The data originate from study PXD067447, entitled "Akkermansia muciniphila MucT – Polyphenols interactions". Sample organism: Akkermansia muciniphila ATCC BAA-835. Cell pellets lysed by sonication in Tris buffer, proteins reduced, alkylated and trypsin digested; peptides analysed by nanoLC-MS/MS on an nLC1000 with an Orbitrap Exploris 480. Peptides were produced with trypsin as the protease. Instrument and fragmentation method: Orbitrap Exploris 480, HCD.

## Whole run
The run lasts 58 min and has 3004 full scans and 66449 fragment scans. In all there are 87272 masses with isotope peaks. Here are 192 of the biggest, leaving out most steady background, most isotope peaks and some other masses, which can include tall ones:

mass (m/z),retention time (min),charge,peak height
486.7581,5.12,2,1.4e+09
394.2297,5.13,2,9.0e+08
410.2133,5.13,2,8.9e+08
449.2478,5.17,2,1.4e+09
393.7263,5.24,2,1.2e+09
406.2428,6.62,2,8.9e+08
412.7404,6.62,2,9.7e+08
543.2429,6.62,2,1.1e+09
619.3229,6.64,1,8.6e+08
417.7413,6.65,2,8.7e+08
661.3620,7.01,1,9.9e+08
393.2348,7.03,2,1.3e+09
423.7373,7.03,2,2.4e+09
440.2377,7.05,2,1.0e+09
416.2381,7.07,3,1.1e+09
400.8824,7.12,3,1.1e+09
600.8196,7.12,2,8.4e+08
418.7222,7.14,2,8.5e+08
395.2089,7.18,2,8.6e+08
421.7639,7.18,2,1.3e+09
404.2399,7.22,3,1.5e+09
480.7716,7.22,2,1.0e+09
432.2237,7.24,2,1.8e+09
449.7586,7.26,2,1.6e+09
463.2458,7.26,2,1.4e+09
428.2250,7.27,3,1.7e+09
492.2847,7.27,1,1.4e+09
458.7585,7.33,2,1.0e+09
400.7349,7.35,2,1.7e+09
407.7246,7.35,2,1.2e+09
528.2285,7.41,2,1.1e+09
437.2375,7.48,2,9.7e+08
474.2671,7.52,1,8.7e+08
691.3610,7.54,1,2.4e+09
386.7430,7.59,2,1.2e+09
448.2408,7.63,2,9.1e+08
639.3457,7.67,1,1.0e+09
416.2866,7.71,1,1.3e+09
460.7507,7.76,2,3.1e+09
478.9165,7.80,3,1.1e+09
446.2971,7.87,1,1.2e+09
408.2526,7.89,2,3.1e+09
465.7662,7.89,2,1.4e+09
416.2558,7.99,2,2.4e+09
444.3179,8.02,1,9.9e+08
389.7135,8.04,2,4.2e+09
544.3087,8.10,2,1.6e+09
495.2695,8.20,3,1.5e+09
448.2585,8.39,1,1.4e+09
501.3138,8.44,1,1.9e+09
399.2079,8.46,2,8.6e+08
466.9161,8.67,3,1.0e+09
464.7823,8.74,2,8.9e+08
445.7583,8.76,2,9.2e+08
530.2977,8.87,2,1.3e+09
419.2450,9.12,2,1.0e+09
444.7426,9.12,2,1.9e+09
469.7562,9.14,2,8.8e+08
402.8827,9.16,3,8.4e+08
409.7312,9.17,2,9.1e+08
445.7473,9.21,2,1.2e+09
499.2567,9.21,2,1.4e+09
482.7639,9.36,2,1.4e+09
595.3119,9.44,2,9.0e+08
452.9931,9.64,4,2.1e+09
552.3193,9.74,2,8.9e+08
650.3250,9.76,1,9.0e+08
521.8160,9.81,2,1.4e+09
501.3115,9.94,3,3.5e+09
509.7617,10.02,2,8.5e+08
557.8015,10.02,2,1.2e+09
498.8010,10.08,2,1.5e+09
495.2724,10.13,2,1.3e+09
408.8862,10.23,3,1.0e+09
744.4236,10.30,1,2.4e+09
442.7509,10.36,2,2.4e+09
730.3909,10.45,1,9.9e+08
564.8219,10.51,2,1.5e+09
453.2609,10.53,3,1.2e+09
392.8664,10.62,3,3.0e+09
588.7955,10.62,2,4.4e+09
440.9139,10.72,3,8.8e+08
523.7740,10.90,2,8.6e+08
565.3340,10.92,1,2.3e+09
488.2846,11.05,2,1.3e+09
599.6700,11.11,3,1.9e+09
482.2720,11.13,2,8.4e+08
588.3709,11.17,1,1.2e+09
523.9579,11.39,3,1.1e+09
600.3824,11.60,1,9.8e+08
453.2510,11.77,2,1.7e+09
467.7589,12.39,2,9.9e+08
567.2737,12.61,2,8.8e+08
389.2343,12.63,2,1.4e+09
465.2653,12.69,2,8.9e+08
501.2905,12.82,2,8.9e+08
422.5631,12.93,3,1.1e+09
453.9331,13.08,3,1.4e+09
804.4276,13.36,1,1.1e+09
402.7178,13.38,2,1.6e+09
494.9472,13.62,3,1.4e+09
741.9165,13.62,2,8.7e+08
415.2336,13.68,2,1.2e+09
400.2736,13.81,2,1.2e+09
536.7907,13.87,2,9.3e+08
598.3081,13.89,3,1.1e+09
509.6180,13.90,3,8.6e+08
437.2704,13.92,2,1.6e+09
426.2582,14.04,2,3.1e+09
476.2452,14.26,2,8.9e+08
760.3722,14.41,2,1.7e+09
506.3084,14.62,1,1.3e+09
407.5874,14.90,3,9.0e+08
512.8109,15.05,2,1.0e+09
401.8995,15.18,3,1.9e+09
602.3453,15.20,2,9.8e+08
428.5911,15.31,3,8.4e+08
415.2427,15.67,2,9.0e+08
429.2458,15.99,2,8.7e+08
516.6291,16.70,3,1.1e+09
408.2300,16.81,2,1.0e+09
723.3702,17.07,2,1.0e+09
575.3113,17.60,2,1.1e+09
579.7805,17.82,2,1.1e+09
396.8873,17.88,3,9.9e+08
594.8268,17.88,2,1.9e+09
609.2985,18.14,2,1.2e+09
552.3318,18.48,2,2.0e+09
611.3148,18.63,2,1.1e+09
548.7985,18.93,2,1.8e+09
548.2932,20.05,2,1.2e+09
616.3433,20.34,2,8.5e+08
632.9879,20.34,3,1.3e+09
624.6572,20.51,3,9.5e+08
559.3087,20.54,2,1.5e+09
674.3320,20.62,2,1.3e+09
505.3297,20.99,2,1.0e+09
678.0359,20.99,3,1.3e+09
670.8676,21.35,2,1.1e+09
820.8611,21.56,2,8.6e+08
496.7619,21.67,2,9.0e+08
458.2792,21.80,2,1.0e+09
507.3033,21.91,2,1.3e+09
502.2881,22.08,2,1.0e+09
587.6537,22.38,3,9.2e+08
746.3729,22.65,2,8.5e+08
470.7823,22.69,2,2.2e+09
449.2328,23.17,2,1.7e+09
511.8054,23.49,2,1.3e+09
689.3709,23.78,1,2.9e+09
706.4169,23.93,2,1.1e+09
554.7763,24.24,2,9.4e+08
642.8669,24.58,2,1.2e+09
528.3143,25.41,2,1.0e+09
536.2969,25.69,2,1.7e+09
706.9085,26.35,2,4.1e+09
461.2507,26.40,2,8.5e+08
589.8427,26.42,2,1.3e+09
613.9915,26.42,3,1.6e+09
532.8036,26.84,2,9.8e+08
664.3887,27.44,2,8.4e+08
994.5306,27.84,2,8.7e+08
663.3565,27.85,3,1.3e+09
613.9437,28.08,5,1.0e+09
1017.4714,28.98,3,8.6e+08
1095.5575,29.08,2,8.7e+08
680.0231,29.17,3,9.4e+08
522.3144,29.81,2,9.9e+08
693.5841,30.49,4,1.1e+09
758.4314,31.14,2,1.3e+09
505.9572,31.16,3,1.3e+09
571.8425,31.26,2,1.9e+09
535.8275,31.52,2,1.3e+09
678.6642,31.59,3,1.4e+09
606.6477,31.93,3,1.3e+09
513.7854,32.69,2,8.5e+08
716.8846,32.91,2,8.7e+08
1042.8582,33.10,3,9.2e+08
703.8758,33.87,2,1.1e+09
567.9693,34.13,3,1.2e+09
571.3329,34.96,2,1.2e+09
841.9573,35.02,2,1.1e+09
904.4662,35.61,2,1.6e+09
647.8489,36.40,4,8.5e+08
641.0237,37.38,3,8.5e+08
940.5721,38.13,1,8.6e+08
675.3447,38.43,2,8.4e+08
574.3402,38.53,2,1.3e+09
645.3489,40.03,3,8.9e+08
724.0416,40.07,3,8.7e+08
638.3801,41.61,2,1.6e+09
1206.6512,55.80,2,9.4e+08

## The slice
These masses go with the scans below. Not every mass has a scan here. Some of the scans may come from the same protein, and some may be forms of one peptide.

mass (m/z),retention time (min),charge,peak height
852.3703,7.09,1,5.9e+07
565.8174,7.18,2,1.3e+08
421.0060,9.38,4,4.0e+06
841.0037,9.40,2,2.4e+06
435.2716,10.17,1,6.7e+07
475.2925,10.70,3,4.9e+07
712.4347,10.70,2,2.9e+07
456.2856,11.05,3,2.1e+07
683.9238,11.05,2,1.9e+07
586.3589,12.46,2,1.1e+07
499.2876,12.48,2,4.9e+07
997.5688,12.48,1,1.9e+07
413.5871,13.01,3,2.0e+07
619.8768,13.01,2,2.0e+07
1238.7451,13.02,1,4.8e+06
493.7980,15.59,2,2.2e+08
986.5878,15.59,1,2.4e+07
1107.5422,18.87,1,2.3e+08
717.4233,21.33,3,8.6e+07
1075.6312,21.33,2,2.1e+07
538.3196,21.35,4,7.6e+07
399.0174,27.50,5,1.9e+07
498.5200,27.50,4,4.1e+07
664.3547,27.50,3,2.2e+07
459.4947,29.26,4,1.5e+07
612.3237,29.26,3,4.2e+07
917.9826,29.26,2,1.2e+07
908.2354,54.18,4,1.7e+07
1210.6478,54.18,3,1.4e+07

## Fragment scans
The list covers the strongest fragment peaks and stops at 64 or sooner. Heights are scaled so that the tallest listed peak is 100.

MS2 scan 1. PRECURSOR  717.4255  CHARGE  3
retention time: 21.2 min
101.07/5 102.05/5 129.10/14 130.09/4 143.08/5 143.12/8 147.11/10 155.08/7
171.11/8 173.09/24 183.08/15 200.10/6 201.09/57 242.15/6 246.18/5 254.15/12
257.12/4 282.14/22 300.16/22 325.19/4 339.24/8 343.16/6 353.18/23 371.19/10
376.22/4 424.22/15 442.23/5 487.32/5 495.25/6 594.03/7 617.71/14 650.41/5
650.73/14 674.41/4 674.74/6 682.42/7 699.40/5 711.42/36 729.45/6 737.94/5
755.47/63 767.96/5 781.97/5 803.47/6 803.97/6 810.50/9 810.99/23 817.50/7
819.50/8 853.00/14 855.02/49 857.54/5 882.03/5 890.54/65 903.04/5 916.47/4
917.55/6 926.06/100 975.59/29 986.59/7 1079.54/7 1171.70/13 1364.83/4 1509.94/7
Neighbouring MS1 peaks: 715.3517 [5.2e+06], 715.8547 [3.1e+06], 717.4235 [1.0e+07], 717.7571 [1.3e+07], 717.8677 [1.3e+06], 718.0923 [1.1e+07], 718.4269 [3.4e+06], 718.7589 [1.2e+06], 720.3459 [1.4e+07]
Candidate: EAVAAAQPLKGKEKLEQLVK 0.99
From: Thioredoxin domain (Amuc_1841, B2UN47)
Interpreted peaks: 101.07 [imm(Q)] | 102.05 [a1] | 129.10 [y1-H2O] | 130.09 [y1-NH3] | 143.08 [internal AA] | 143.12 [internal AV-CO] | 147.11 [y1] | 171.11 [internal AV] | 173.09 [a2] | 183.08 [b2-H2O] | 200.10 [internal AQ] | 201.09 [b2] | 242.15 [internal QL] | 246.18 [y2] | 282.14 [b3-H2O] | 300.16 [b3] | 339.24 [internal PLK] | 353.18 [b4-H2O] | 371.19 [b4] | 424.22 [b5-H2O] | 442.23 [b5] | 487.32 [y4] | 495.25 [b6-H2O] | 617.71 [y17^3+] | 650.41 [y11^2+] | 650.73 [y18^3+] | 674.41 [y19^3+] | 674.74 [y19^3+ M+1] | 729.45 [y6] | 755.47 [y13^2+] | 767.96 [b15^2+] | 810.50 [y14-H2O^2+] | 810.99 [y14-NH3^2+] | 819.50 [y14^2+] | 855.02 [y15^2+] | 857.54 [y7] | 882.03 [y16-NH3^2+] | 890.54 [y16^2+] | 917.55 [y17-NH3^2+] | 926.06 [y17^2+] | 975.59 [y18^2+] | 986.59 [y8] | 1171.70 [y10] | 1509.94 [y13]

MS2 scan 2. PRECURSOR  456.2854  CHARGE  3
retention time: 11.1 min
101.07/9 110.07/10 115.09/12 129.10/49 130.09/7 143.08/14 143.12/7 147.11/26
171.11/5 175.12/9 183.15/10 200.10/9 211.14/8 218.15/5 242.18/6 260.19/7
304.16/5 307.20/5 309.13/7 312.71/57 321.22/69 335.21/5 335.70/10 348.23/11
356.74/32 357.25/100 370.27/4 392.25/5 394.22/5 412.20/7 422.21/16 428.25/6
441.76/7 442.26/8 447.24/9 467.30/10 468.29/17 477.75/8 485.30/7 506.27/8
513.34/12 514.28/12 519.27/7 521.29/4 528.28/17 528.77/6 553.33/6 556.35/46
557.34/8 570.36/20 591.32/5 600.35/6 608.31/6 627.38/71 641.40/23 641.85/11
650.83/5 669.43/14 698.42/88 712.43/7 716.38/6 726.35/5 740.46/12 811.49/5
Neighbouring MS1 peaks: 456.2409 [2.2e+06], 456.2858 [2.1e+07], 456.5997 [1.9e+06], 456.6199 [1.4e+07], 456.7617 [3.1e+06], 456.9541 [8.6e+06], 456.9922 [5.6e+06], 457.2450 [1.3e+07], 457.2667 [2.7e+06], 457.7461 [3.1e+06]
Candidate: KLKEAVAAAQPLK 0.99
From: Thioredoxin domain (Amuc_1841, B2UN47)
Interpreted peaks: 101.07 [imm(Q)] | 115.09 [internal AA-CO] | 129.10 [y1-H2O] | 130.09 [y1-NH3] | 143.08 [internal AA] | 143.12 [internal AV-CO] | 147.11 [y1] | 171.11 [internal AV] | 183.15 [internal PL-CO] | 200.10 [internal AQ] | 211.14 [internal PL] | 242.18 [b2] | 260.19 [y2] | 335.21 [b6^2+] | 357.25 [y3] | 370.27 [b3] | 467.30 [y4-H2O] | 468.29 [y4-NH3] | 553.33 [b5-NH3] | 556.35 [y5] | 570.36 [b5] | 627.38 [y6] | 669.43 [b6] | 698.42 [y7] | 740.46 [b7] | 811.49 [b8]

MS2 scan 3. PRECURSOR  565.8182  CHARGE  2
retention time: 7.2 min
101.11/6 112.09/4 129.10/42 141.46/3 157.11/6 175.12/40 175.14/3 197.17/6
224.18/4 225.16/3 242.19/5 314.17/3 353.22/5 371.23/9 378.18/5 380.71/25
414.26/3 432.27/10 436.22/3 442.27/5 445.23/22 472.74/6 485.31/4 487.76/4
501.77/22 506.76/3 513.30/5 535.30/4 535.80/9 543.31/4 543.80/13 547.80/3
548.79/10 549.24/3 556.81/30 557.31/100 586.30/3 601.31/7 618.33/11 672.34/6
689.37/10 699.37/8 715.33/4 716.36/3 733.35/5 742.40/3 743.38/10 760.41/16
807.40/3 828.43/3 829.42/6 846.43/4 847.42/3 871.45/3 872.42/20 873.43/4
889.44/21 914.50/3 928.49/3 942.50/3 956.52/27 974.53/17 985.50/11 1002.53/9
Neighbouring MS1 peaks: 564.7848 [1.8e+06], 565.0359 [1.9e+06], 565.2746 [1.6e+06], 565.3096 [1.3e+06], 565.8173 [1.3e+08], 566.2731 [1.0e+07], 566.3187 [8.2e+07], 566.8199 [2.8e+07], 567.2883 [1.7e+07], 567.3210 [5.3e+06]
Candidate: KLEAAGETRR 0.99
From: Thioredoxin domain (Amuc_1841, B2UN47)
Interpreted peaks: 101.11 [a1] | 112.09 [imm(R-NH3)] | 157.11 [y1-H2O] | 175.12 [y1] | 224.18 [b2-H2O] | 225.16 [b2-NH3] | 242.19 [b2] | 314.17 [internal LEA] | 353.22 [b3-H2O] | 371.23 [b3] | 380.71 [y7^2+] | 432.27 [y3] | 436.22 [y8-H2O^2+] | 442.27 [b4] | 445.23 [y8^2+] | 485.31 [a5] | 501.77 [y9^2+] | 513.30 [b5] | 556.81 [precursor-H2O^2+] | 557.31 [precursor-NH3^2+] | 601.31 [y5-NH3] | 618.33 [y5] | 672.34 [y6-NH3] | 689.37 [y6] | 699.37 [b7] | 742.40 [y7-H2O] | 743.38 [y7-NH3] | 760.41 [y7] | 871.45 [y8-H2O] | 872.42 [y8-NH3] | 889.44 [y8] | 956.52 [b9] | 985.50 [y9-NH3] | 1002.53 [y9]

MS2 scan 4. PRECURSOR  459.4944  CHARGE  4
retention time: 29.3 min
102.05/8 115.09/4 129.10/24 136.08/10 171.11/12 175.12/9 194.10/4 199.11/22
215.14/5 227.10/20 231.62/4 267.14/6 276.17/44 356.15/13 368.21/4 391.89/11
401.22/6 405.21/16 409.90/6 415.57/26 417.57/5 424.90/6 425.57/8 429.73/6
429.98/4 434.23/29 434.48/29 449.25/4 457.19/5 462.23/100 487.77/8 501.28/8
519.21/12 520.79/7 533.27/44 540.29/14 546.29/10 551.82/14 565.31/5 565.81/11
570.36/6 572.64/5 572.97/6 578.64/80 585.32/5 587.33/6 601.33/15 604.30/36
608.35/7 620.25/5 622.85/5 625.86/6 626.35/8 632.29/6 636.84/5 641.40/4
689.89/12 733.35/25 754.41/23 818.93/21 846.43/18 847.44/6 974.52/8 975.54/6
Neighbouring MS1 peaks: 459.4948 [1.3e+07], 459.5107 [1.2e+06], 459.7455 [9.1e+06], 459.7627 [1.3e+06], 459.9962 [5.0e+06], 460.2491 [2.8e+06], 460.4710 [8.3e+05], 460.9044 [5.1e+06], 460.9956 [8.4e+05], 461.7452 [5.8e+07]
Candidate: TPEEYLKKLEAAGETR 0.99
From: Thioredoxin domain (Amuc_1841, B2UN47)
Interpreted peaks: 102.05 [imm(E)] | 136.08 [imm(Y)] | 171.11 [a2] | 175.12 [y1] | 194.10 [y3-H2O^2+] | 199.11 [b2] | 227.10 [internal PE] | 231.62 [y4^2+] | 267.14 [y5^2+] | 276.17 [y2] | 356.15 [internal PEE] | 368.21 [b9^3+] | 405.21 [y3] | 434.23 [y15^4+] | 434.48 [y15^4+ M+1] | 457.19 [b4] | 462.23 [y4] | 487.77 [y9^2+] | 519.21 [internal PEEY] | 533.27 [y5] | 546.29 [y14^3+] | 551.82 [b9^2+] | 578.64 [y15^3+] | 604.30 [y6] | 608.35 [y11^2+] | 620.25 [b5] | 632.29 [internal PEEYL] | 689.89 [y12^2+] | 733.35 [b6] | 754.41 [y13^2+] | 818.93 [y14^2+] | 846.43 [y8] | 974.52 [y9]

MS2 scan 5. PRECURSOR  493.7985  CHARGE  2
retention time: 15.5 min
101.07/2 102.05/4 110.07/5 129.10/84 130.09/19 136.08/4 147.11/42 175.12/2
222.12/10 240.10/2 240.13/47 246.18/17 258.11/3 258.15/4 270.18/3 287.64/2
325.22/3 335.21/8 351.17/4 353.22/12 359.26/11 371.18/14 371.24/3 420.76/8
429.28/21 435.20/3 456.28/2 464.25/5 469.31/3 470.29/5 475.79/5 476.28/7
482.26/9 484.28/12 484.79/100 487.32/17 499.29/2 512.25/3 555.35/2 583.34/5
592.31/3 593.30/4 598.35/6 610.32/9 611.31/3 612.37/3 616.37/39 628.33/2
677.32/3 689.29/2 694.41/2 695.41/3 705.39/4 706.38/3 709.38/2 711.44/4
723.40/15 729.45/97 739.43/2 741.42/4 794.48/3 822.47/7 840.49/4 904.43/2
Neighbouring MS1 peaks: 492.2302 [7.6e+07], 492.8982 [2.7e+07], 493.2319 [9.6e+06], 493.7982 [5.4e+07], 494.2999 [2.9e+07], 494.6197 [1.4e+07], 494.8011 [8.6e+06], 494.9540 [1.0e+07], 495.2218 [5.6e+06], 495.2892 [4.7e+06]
Against scan 1, the neutral mass is about 1163.67 Da lighter. Shared peaks include scan 1's y1, y2, y4 and y6.
Candidate: EKLEQLVK 0.99
From: Thioredoxin domain (Amuc_1841, B2UN47)
Interpreted peaks: 101.07 [imm(Q)] | 102.05 [a1] | 129.10 [y1-H2O] | 130.09 [y1-NH3] | 147.11 [y1] | 240.13 [b2-H2O] | 246.18 [y2] | 258.11 [internal EQ] | 258.15 [b2] | 353.22 [b3-H2O] | 359.26 [y3] | 420.76 [y7-NH3^2+] | 429.28 [y7^2+] | 469.31 [y4-H2O] | 470.29 [y4-NH3] | 482.26 [b4-H2O] | 484.28 [internal LEQL] | 484.79 [precursor-H2O^2+] | 487.32 [y4] | 499.29 [internal KLEQ] | 598.35 [y5-H2O] | 610.32 [b5-H2O] | 616.37 [y5] | 628.33 [b5] | 711.44 [y6-H2O] | 723.40 [b6-H2O] | 729.45 [y6] | 741.42 [b6] | 822.47 [b7-H2O] | 840.49 [b7]

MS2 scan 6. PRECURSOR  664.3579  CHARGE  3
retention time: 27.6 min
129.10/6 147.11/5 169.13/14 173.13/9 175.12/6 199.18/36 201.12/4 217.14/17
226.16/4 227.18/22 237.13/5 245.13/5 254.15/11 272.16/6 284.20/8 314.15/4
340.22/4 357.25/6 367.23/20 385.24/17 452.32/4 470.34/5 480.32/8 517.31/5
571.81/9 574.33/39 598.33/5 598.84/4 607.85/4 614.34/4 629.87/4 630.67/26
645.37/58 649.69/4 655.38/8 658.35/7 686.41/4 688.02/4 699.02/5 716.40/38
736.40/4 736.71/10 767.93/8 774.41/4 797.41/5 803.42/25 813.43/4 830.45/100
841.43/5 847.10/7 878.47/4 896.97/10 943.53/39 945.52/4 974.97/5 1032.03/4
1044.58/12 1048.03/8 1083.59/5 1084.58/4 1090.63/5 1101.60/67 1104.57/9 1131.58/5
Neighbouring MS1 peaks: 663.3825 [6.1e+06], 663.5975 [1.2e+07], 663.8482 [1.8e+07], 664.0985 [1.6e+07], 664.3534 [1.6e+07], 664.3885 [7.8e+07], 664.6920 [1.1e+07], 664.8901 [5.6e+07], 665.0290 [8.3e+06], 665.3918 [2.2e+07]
Compared with scan 4, this peptide measures about 156.10 Da heavier. The peaks in common include that scan's y1. Shifted by that mass, divided by the ion's charge: that scan's y11^2+ to 686.41 (y12^2+ here), y12^2+ to 767.93 (y13^2+ here), y14^2+ to 896.97 (y15^2+ here), y14^3+ to 598.33 (y15^3+ here), y15^3+ to 630.67 (y16^3+ here).
Candidate: TPEEYLKKLEAAGETRR 0.90
From: Thioredoxin domain (Amuc_1841, B2UN47)
Interpreted peaks: 175.12 [y1] | 598.33 [y15^3+] | 629.87 [y11^2+] | 630.67 [y16^3+] | 658.35 [precursor-H2O^3+] | 686.41 [y12^2+] | 767.93 [y13^2+] | 896.97 [y15^2+] | 945.52 [y16^2+]
Another precursor seems to contribute: LLGTINAAGSALAR, 2+, precursor 664.39. Ions: 227.18 [b2] | 284.20 [b3] | 385.24 [b4] | 517.31 [y5] | 574.33 [y6] | 645.37 [y7] | 716.40 [y8] | 830.45 [y9] | 943.53 [y10] | 1044.58 [y11] | 1101.60 [y12]

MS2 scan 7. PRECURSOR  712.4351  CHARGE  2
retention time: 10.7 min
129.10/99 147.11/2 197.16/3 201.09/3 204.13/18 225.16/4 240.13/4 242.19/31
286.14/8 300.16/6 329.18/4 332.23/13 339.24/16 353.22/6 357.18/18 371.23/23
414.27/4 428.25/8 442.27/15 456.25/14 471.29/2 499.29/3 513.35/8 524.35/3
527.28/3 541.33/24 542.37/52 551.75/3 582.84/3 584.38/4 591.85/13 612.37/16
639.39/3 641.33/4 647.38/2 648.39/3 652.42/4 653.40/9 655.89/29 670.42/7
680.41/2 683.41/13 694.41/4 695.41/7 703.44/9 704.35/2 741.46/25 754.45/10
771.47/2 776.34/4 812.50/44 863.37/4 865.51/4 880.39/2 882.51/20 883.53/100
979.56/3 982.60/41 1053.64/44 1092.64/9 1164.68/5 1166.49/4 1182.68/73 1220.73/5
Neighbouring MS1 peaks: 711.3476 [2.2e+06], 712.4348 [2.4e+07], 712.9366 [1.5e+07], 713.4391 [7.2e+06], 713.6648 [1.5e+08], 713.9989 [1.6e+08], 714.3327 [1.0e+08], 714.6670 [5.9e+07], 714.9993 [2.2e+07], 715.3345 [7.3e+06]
Candidate: LKEAVAAAQPLKGK 0.99
From: Thioredoxin domain (Amuc_1841, B2UN47)
Interpreted peaks: 129.10 [y1-H2O] | 147.11 [y1] | 201.09 [internal EA] | 204.13 [y2] | 225.16 [b2-NH3] | 242.19 [b2] | 300.16 [internal EAV] | 329.18 [internal KEA] | 332.23 [y3] | 339.24 [internal PLK] | 353.22 [b3-H2O] | 371.23 [b3] | 414.27 [a4] | 428.25 [internal KEAV] | 442.27 [b4] | 541.33 [b5] | 542.37 [y5] | 582.84 [y12-H2O^2+] | 584.38 [a6] | 591.85 [y12^2+] | 612.37 [b6] | 639.39 [b13^2+] | 647.38 [y13-NH3^2+] | 653.40 [y6-NH3] | 655.89 [y13^2+] | 670.42 [y6] | 683.41 [b7] | 741.46 [y7] | 754.45 [b8] | 812.50 [y8] | 882.51 [b9] | 883.53 [y9] | 979.56 [b10] | 982.60 [y10] | 1053.64 [y11] | 1092.64 [b11] | 1164.68 [y12-H2O] | 1182.68 [y12] | 1220.73 [b12]

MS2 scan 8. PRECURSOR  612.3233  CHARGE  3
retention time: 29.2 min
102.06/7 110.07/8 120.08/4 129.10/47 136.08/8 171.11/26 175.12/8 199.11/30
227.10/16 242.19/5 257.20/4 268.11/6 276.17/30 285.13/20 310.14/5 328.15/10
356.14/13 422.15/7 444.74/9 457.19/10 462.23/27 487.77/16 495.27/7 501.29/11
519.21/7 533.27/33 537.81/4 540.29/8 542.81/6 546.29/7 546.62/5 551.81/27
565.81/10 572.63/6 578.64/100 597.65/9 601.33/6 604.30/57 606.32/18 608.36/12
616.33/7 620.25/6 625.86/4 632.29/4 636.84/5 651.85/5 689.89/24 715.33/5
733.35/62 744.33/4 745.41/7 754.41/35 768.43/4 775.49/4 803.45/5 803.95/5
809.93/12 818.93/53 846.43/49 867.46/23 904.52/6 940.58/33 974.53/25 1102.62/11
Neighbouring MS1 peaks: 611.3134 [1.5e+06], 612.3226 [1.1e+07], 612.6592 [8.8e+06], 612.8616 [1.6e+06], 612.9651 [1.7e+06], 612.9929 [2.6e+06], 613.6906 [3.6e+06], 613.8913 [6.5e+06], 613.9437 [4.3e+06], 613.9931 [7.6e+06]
The same neutral mass as scan 4, at another charge and at about the same time. Shared peaks include scan 4's y9, y9^2+, y11^2+, y12^2+, y13^2+, y14^2+, y14^3+ and y15^3+.
Candidate: TPEEYLKKLEAAGETR 0.99
From: Thioredoxin domain (Amuc_1841, B2UN47)
Interpreted peaks: 102.06 [imm(E)] | 136.08 [imm(Y)] | 171.11 [a2] | 175.12 [y1] | 199.11 [b2] | 227.10 [internal PE] | 242.19 [internal LK] | 257.20 [internal KK] | 276.17 [y2] | 310.14 [b3-H2O] | 328.15 [b3] | 356.14 [internal PEE] | 422.15 [internal EEY] | 457.19 [b4] | 462.23 [y4] | 487.77 [y9^2+] | 495.27 [b8^2+] | 519.21 [internal PEEY] | 533.27 [y5] | 542.81 [b9-H2O^2+] | 546.29 [y14^3+] | 551.81 [b9^2+] | 578.64 [y15^3+] | 604.30 [y6] | 606.32 [precursor-H2O^3+] | 608.36 [y11^2+] | 616.33 [b10^2+] | 620.25 [b5] | 632.29 [internal PEEYL] | 651.85 [b11^2+] | 689.89 [y12^2+] | 715.33 [b6-H2O] | 733.35 [b6] | 745.41 [y13-H2O^2+] | 754.41 [y13^2+] | 809.93 [y14-H2O^2+] | 818.93 [y14^2+] | 846.43 [y8] | 867.46 [y15^2+] | 974.53 [y9] | 1102.62 [b9]

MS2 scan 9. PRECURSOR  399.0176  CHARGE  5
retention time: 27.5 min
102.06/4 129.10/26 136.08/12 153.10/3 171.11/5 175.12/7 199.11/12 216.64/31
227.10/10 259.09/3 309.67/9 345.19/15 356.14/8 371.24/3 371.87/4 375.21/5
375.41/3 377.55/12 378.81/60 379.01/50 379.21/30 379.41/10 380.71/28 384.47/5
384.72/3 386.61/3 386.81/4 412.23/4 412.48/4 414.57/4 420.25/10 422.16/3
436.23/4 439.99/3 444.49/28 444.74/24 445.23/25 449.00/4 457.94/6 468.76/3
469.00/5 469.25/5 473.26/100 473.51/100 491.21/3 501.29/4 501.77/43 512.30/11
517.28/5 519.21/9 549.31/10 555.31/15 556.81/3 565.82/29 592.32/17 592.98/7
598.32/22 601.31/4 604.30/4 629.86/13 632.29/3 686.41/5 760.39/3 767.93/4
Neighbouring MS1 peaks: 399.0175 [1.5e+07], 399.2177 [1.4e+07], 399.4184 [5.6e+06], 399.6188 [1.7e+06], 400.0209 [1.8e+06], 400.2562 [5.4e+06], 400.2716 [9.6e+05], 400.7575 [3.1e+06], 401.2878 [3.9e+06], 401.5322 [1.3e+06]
The same neutral mass as scan 6, at another charge and at about the same time. Recurring here: scan 6's y1, y11^2+, y12^2+, y13^2+ and y15^3+.
Candidate: TPEEYLKKLEAAGETRR 0.99
From: Thioredoxin domain (Amuc_1841, B2UN47)
Interpreted peaks: 102.06 [imm(E)] | 136.08 [imm(Y)] | 171.11 [a2] | 175.12 [y1] | 199.11 [b2] | 216.64 [y3^2+] | 309.67 [y5^2+] | 345.19 [y6^2+] | 356.14 [internal PEE] | 377.55 [y10^3+] | 378.81 [y16^5+] | 379.01 [y16^5+ M+1] | 379.21 [y16^5+ M+2] | 379.41 [y16^5+ M+3] | 380.71 [y7^2+] | 420.25 [y11^3+] | 422.16 [internal EEY] | 436.23 [y8-H2O^2+] | 445.23 [y8^2+] | 457.94 [y12^3+] | 501.77 [y9^2+] | 512.30 [y13^3+] | 519.21 [internal PEEY] | 555.31 [y14^3+] | 556.81 [y10-H2O^2+] | 565.82 [y10^2+] | 598.32 [y15^3+] | 629.86 [y11^2+] | 632.29 [internal PEEYL] | 686.41 [y12^2+] | 760.39 [internal PEEYLK] | 767.93 [y13^2+]

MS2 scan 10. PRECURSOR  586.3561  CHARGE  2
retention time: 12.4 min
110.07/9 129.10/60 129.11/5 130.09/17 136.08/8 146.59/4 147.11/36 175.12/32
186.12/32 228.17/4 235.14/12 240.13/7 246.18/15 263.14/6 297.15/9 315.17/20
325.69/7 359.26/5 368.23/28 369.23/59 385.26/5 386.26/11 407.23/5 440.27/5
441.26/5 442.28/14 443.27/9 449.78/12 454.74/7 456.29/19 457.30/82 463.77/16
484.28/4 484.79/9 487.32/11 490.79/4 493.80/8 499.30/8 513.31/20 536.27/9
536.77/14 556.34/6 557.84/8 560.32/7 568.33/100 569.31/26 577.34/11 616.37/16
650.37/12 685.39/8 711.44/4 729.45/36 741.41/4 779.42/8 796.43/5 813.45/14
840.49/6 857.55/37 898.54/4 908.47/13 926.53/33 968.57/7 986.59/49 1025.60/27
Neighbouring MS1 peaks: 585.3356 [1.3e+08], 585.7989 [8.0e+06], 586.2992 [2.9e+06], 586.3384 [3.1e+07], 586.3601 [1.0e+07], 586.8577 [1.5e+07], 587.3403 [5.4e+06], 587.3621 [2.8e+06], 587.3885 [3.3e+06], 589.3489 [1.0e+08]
Relative to scan 5, this peptide measures about 185.12 Da heavier. The peaks in common include scan 5's y1, y2, y3, y4, y5 and y6. Moved by the same mass: that scan's b5 to 813.45 (b7 here), b6 to 926.53 (b8 here), b7 to 1025.60 (b9 here).
Candidate: GKEKLEQLVK 0.99
From: Thioredoxin domain (Amuc_1841, B2UN47)
Interpreted peaks: 129.10 [y1-H2O] | 130.09 [y1-NH3] | 147.11 [y1] | 186.12 [b2] | 228.17 [y2-H2O] | 246.18 [y2] | 297.15 [b3-H2O] | 315.17 [b3] | 359.26 [y3] | 407.23 [b7^2+] | 463.77 [b8^2+] | 484.28 [internal LEQL] | 484.79 [y8-H2O^2+] | 487.32 [y4] | 493.80 [y8^2+] | 556.34 [b5] | 557.84 [y9^2+] | 616.37 [y5] | 685.39 [b6] | 711.44 [y6-H2O] | 729.45 [y6] | 813.45 [b7] | 857.55 [y7] | 926.53 [b8] | 986.59 [y8] | 1025.60 [b9]
Another precursor seems to contribute: VYEEHAPLGR, 2+, precursor 585.80. Ions: 175.12 [y1] | 263.14 [b2] | 442.28 [y4] | 513.31 [y5] | 650.37 [y6] | 779.42 [y7]

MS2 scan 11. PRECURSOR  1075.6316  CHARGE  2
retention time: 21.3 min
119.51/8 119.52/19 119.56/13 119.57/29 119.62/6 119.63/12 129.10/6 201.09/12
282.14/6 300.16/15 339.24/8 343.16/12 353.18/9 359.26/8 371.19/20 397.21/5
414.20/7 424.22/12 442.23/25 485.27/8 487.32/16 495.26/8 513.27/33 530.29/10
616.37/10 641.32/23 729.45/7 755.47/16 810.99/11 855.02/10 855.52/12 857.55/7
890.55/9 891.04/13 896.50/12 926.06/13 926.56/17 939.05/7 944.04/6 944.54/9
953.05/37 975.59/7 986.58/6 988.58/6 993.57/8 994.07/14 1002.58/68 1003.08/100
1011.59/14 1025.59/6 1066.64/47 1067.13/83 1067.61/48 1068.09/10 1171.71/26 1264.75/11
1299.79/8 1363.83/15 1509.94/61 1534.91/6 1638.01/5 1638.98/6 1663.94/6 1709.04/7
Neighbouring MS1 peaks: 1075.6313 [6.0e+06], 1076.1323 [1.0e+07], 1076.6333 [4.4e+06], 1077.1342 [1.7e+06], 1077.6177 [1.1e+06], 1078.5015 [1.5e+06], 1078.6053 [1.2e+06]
The same neutral mass as scan 1, in a different charge state and at about the same time. Recurring here: scan 1's y8, y10, y13, y13^2+, y15^2+, y16^2+, y17^2+ and y18^2+.
Candidate: EAVAAAQPLKGKEKLEQLVK 0.99
From: Thioredoxin domain (Amuc_1841, B2UN47)
Interpreted peaks: 129.10 [y1-H2O] | 201.09 [b2] | 282.14 [b3-H2O] | 300.16 [b3] | 353.18 [b4-H2O] | 359.26 [y3] | 371.19 [b4] | 424.22 [b5-H2O] | 442.23 [b5] | 485.27 [a6] | 487.32 [y4] | 495.26 [b6-H2O] | 513.27 [b6] | 616.37 [y5] | 641.32 [b7] | 729.45 [y6] | 755.47 [y13^2+] | 810.99 [y14-NH3^2+] | 855.02 [y15^2+] | 855.52 [y15^2+ M+1] | 857.55 [y7] | 890.55 [y16^2+] | 896.50 [b17^2+] | 926.06 [y17^2+] | 926.56 [y17^2+ M+1] | 944.04 [b18-H2O^2+] | 944.54 [b18-NH3^2+] | 953.05 [b18^2+] | 975.59 [y18^2+] | 986.58 [y8] | 993.57 [b19-H2O^2+] | 994.07 [b19-NH3^2+] | 1002.58 [b19^2+] | 1003.08 [b19^2+ M+1] | 1066.64 [precursor-H2O^2+] | 1067.13 [precursor-NH3^2+] | 1171.71 [y10] | 1299.79 [y11] | 1509.94 [y13] | 1534.91 [b15] | 1663.94 [b16] | 1709.04 [y15]

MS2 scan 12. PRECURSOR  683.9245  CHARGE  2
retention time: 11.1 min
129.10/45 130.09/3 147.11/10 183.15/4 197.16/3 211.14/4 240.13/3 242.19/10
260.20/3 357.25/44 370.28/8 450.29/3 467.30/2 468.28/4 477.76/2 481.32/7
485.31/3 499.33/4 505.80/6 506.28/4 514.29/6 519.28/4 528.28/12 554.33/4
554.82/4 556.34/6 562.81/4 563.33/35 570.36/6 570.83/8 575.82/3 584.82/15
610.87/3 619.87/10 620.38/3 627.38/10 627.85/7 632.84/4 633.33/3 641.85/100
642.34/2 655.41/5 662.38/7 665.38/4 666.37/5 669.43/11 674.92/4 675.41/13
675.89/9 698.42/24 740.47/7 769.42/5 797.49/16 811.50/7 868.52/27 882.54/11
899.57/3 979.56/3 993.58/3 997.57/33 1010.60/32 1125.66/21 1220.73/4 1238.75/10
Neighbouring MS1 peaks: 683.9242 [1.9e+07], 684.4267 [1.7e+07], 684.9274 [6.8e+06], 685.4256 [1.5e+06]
Same neutral mass as scan 2, at another charge and at about the same time. Shared peaks include scan 2's b7, b8, y1, y2, y3, y5, y6 and y7.
Candidate: KLKEAVAAAQPLK 0.99
From: Thioredoxin domain (Amuc_1841, B2UN47)
Interpreted peaks: 129.10 [y1-H2O] | 130.09 [y1-NH3] | 147.11 [y1] | 183.15 [internal PL-CO] | 211.14 [internal PL] | 242.19 [b2] | 260.20 [y2] | 357.25 [y3] | 370.28 [b3] | 467.30 [y4-H2O] | 468.28 [y4-NH3] | 481.32 [b4-H2O] | 485.31 [y4] | 499.33 [b4] | 505.80 [b10^2+] | 554.33 [b11^2+] | 554.82 [y11-NH3^2+] | 556.34 [y5] | 563.33 [y11^2+] | 570.36 [b5] | 610.87 [b12^2+] | 627.38 [y6] | 669.43 [b6] | 674.92 [precursor-H2O^2+] | 675.41 [precursor-NH3^2+] | 698.42 [y7] | 740.47 [b7] | 797.49 [y8] | 811.50 [b8] | 868.52 [y9] | 882.54 [b9] | 979.56 [y10-H2O] | 993.58 [b10-NH3] | 997.57 [y10] | 1010.60 [b10] | 1125.66 [y11] | 1220.73 [b12] | 1238.75 [y12]

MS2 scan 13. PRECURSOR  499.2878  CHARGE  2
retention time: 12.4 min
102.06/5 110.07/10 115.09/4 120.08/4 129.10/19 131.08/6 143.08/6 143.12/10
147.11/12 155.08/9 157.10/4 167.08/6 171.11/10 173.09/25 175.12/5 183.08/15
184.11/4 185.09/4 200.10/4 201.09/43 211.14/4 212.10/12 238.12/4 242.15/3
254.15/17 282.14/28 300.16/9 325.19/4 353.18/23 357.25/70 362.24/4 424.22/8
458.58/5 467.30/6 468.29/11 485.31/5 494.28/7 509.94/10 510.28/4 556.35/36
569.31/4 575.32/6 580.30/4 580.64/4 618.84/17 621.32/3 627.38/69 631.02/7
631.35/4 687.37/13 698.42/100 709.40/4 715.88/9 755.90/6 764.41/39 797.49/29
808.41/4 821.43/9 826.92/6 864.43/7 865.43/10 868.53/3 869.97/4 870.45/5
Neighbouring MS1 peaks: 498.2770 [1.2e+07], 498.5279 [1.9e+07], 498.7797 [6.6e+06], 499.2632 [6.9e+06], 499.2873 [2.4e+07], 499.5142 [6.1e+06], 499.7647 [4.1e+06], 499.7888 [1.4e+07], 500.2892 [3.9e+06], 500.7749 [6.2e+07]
Against scan 2, the neutral mass is about 369.27 Da lighter. Shared peaks include scan 2's y1, y3, y5, y6 and y7. Shifted by that mass: that scan's b5 to 201.09 (b2 here), b6 to 300.16 (b3 here).
Candidate: EAVAAAQPLK 0.99
From: Thioredoxin domain (Amuc_1841, B2UN47)
Interpreted peaks: 102.06 [a1] | 115.09 [internal AA-CO] | 129.10 [y1-H2O] | 143.08 [internal AA] | 143.12 [internal AV-CO] | 147.11 [y1] | 171.11 [internal AV] | 173.09 [a2] | 183.08 [b2-H2O] | 200.10 [internal AQ] | 201.09 [b2] | 211.14 [internal PL] | 242.15 [internal AVA] | 282.14 [b3-H2O] | 300.16 [b3] | 353.18 [b4-H2O] | 357.25 [y3] | 424.22 [b5-H2O] | 467.30 [y4-H2O] | 468.29 [y4-NH3] | 485.31 [y4] | 556.35 [y5] | 627.38 [y6] | 698.42 [y7] | 797.49 [y8] | 868.53 [y9]

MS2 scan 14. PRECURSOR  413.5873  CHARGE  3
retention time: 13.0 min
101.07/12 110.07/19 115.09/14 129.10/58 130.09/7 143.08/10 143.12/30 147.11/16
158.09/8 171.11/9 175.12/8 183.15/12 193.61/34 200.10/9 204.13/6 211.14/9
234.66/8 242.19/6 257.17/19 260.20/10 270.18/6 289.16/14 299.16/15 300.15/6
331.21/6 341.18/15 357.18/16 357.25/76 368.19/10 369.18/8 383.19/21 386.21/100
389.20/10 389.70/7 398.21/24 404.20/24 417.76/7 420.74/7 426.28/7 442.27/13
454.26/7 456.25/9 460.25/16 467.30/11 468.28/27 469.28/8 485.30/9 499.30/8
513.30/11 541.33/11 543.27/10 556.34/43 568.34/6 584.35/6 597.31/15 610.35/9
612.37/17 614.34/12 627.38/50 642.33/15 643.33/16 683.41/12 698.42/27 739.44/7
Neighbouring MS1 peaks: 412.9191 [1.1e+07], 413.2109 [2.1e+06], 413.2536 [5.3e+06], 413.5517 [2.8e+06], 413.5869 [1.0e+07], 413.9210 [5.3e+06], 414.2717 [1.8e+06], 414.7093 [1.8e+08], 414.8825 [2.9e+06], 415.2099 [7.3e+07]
Compared with scan 2, the neutral mass is about 128.09 Da lighter. Recurring here: that scan's y1, y2, y3, y5, y6 and y7. Moved by the same mass: scan 2's b3 to 242.19 (b2 here), b5 to 442.27 (b4 here), b6 to 541.33 (b5 here), b7 to 612.37 (b6 here), b8 to 683.41 (b7 here).
Candidate: LKEAVAAAQPLK 0.99
From: Thioredoxin domain (Amuc_1841, B2UN47)
Interpreted peaks: 101.07 [imm(Q)] | 129.10 [y1-H2O] | 130.09 [y1-NH3] | 147.11 [y1] | 242.19 [b2] | 260.20 [y2] | 300.15 [internal EAV] | 357.25 [y3] | 368.19 [internal AAQP] | 442.27 [b4] | 467.30 [y4-H2O] | 468.28 [y4-NH3] | 485.30 [y4] | 541.33 [b5] | 556.34 [y5] | 610.35 [y6-NH3] | 612.37 [b6] | 627.38 [y6] | 683.41 [b7] | 698.42 [y7]
Another precursor seems to contribute: GLVKPDKLPGGR, 3+, precursor 412.92. Ions: 171.11 [b2] | 175.12 [y1] | 270.18 [b3] | 289.16 [y3] | 386.21 [y4] | 499.30 [y5]

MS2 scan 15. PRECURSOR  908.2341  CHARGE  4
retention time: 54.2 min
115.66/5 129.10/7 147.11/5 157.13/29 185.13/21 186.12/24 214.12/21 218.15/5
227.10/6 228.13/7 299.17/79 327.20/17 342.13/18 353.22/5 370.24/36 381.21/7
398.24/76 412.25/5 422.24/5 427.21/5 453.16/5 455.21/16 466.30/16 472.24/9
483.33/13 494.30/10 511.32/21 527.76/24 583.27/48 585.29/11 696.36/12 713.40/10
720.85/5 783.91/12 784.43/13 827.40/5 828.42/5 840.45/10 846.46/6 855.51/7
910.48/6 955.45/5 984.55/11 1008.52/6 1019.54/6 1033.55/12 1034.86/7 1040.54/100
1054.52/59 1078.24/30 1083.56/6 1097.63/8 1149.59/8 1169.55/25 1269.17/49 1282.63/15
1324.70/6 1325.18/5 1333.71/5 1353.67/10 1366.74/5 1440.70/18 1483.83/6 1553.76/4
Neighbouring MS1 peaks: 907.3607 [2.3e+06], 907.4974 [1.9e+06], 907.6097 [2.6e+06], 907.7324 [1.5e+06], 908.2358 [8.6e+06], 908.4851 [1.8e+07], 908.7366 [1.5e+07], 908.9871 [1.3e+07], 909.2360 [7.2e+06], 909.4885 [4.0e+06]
Candidate: ALNVLPEDLQPFQKGLIAEISALDPEDKYGFAK 0.99
From: Thioredoxin domain (Amuc_1841, B2UN47)
Interpreted peaks: 129.10 [y1-H2O] | 147.11 [y1] | 157.13 [a2] | 185.13 [b2] | 186.12 [internal KG] | 214.12 [internal NV] | 218.15 [y2] | 227.10 [internal PE] | 228.13 [internal LN] | 299.17 [b3] | 327.20 [internal LNV] | 342.13 [internal PED] | 370.24 [a4] | 381.21 [b4-NH3] | 398.24 [b4] | 422.24 [y4] | 455.21 [internal LPED] | 483.33 [a5] | 494.30 [b5-NH3] | 511.32 [b5] | 527.76 [y9^2+] | 583.27 [internal PEDLQ] | 713.40 [y6] | 720.85 [y13^2+] | 828.42 [y7] | 846.46 [y23^3+] | 1040.54 [y28^3+] | 1054.52 [y9] | 1078.24 [y29^3+] | 1169.55 [y10] | 1269.17 [y23^2+] | 1282.63 [y11] | 1353.67 [y12] | 1440.70 [y13]

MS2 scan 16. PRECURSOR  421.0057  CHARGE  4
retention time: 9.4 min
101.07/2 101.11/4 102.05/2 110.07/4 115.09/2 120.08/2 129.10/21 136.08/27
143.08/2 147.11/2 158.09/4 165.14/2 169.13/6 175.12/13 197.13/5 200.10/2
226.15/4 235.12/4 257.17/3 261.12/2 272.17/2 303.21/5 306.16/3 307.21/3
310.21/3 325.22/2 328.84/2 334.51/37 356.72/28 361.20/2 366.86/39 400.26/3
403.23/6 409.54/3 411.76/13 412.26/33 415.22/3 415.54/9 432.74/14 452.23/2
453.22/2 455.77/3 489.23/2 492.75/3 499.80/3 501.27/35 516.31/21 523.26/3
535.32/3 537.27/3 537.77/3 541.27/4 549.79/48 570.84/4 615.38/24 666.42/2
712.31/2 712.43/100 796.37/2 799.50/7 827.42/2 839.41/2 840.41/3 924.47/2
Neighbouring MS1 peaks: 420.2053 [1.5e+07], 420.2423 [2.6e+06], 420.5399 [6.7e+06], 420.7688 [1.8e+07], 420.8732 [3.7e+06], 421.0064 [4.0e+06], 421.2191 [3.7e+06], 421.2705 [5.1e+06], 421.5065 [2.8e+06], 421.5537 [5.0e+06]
Candidate: LKEAVAAAQPLKGKEK 0.90
From: Thioredoxin domain (Amuc_1841, B2UN47)
Interpreted peaks: 101.07 [imm(Q)] | 101.11 [imm(K)] | 102.05 [imm(E)] | 129.10 [y1-H2O] | 147.11 [y1] | 197.13 [y5^3+] | 400.26 [y7^2+] | 455.77 [y8-NH3^2+] | 499.80 [y9^2+] | 535.32 [y10^2+] | 570.84 [y11^2+] | 799.50 [y7]
Another precursor seems to contribute: KPVLVER, 2+, precursor 420.77. Ions: 175.12 [y1] | 226.15 [b2] | 325.22 [b3] | 403.23 [y3] | 516.31 [y4] | 615.38 [y5] | 712.43 [y6]

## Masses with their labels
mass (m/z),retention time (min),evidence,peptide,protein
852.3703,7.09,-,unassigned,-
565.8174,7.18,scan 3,KLEAAGETRR,Thioredoxin domain (B2UN47)
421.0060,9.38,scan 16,LKEAVAAAQPLKGKEK,Thioredoxin domain (B2UN47)
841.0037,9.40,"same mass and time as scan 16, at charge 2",LKEAVAAAQPLKGKEK,Thioredoxin domain (B2UN47)
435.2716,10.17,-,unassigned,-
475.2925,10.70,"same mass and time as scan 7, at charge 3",LKEAVAAAQPLKGK,Thioredoxin domain (B2UN47)
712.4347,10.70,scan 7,LKEAVAAAQPLKGK,Thioredoxin domain (B2UN47)
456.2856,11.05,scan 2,KLKEAVAAAQPLK,Thioredoxin domain (B2UN47)
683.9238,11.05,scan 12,KLKEAVAAAQPLK,Thioredoxin domain (B2UN47)
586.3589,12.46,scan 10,GKEKLEQLVK,Thioredoxin domain (B2UN47)
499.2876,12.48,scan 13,EAVAAAQPLK,Thioredoxin domain (B2UN47)
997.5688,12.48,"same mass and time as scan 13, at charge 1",EAVAAAQPLK,Thioredoxin domain (B2UN47)
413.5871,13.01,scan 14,LKEAVAAAQPLK,Thioredoxin domain (B2UN47)
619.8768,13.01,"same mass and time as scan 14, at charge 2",LKEAVAAAQPLK,Thioredoxin domain (B2UN47)
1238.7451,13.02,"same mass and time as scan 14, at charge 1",LKEAVAAAQPLK,Thioredoxin domain (B2UN47)
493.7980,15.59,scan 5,EKLEQLVK,Thioredoxin domain (B2UN47)
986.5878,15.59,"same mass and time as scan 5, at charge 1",EKLEQLVK,Thioredoxin domain (B2UN47)
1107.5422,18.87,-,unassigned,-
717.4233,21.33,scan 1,EAVAAAQPLKGKEKLEQLVK,Thioredoxin domain (B2UN47)
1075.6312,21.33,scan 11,EAVAAAQPLKGKEKLEQLVK,Thioredoxin domain (B2UN47)
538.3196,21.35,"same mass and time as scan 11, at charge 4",EAVAAAQPLKGKEKLEQLVK,Thioredoxin domain (B2UN47)
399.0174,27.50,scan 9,TPEEYLKKLEAAGETRR,Thioredoxin domain (B2UN47)
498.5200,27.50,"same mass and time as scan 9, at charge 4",TPEEYLKKLEAAGETRR,Thioredoxin domain (B2UN47)
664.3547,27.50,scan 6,TPEEYLKKLEAAGETRR,Thioredoxin domain (B2UN47)
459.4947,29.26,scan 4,TPEEYLKKLEAAGETR,Thioredoxin domain (B2UN47)
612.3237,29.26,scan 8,TPEEYLKKLEAAGETR,Thioredoxin domain (B2UN47)
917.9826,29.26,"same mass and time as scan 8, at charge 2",TPEEYLKKLEAAGETR,Thioredoxin domain (B2UN47)
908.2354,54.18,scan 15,ALNVLPEDLQPFQKGLIAEISALDPEDKYGFAK,Thioredoxin domain (B2UN47)
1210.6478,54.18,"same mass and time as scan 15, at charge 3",ALNVLPEDLQPFQKGLIAEISALDPEDKYGFAK,Thioredoxin domain (B2UN47)

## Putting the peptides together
- Scans 1, 2, 3, 4, 5, 6, 7, 8, 9, 10, 11, 12, 13, 14, 15 and 16: 12 peptides of Thioredoxin domain (Amuc_1841, B2UN47). These scans cover residues 135-207 of its 314 residues.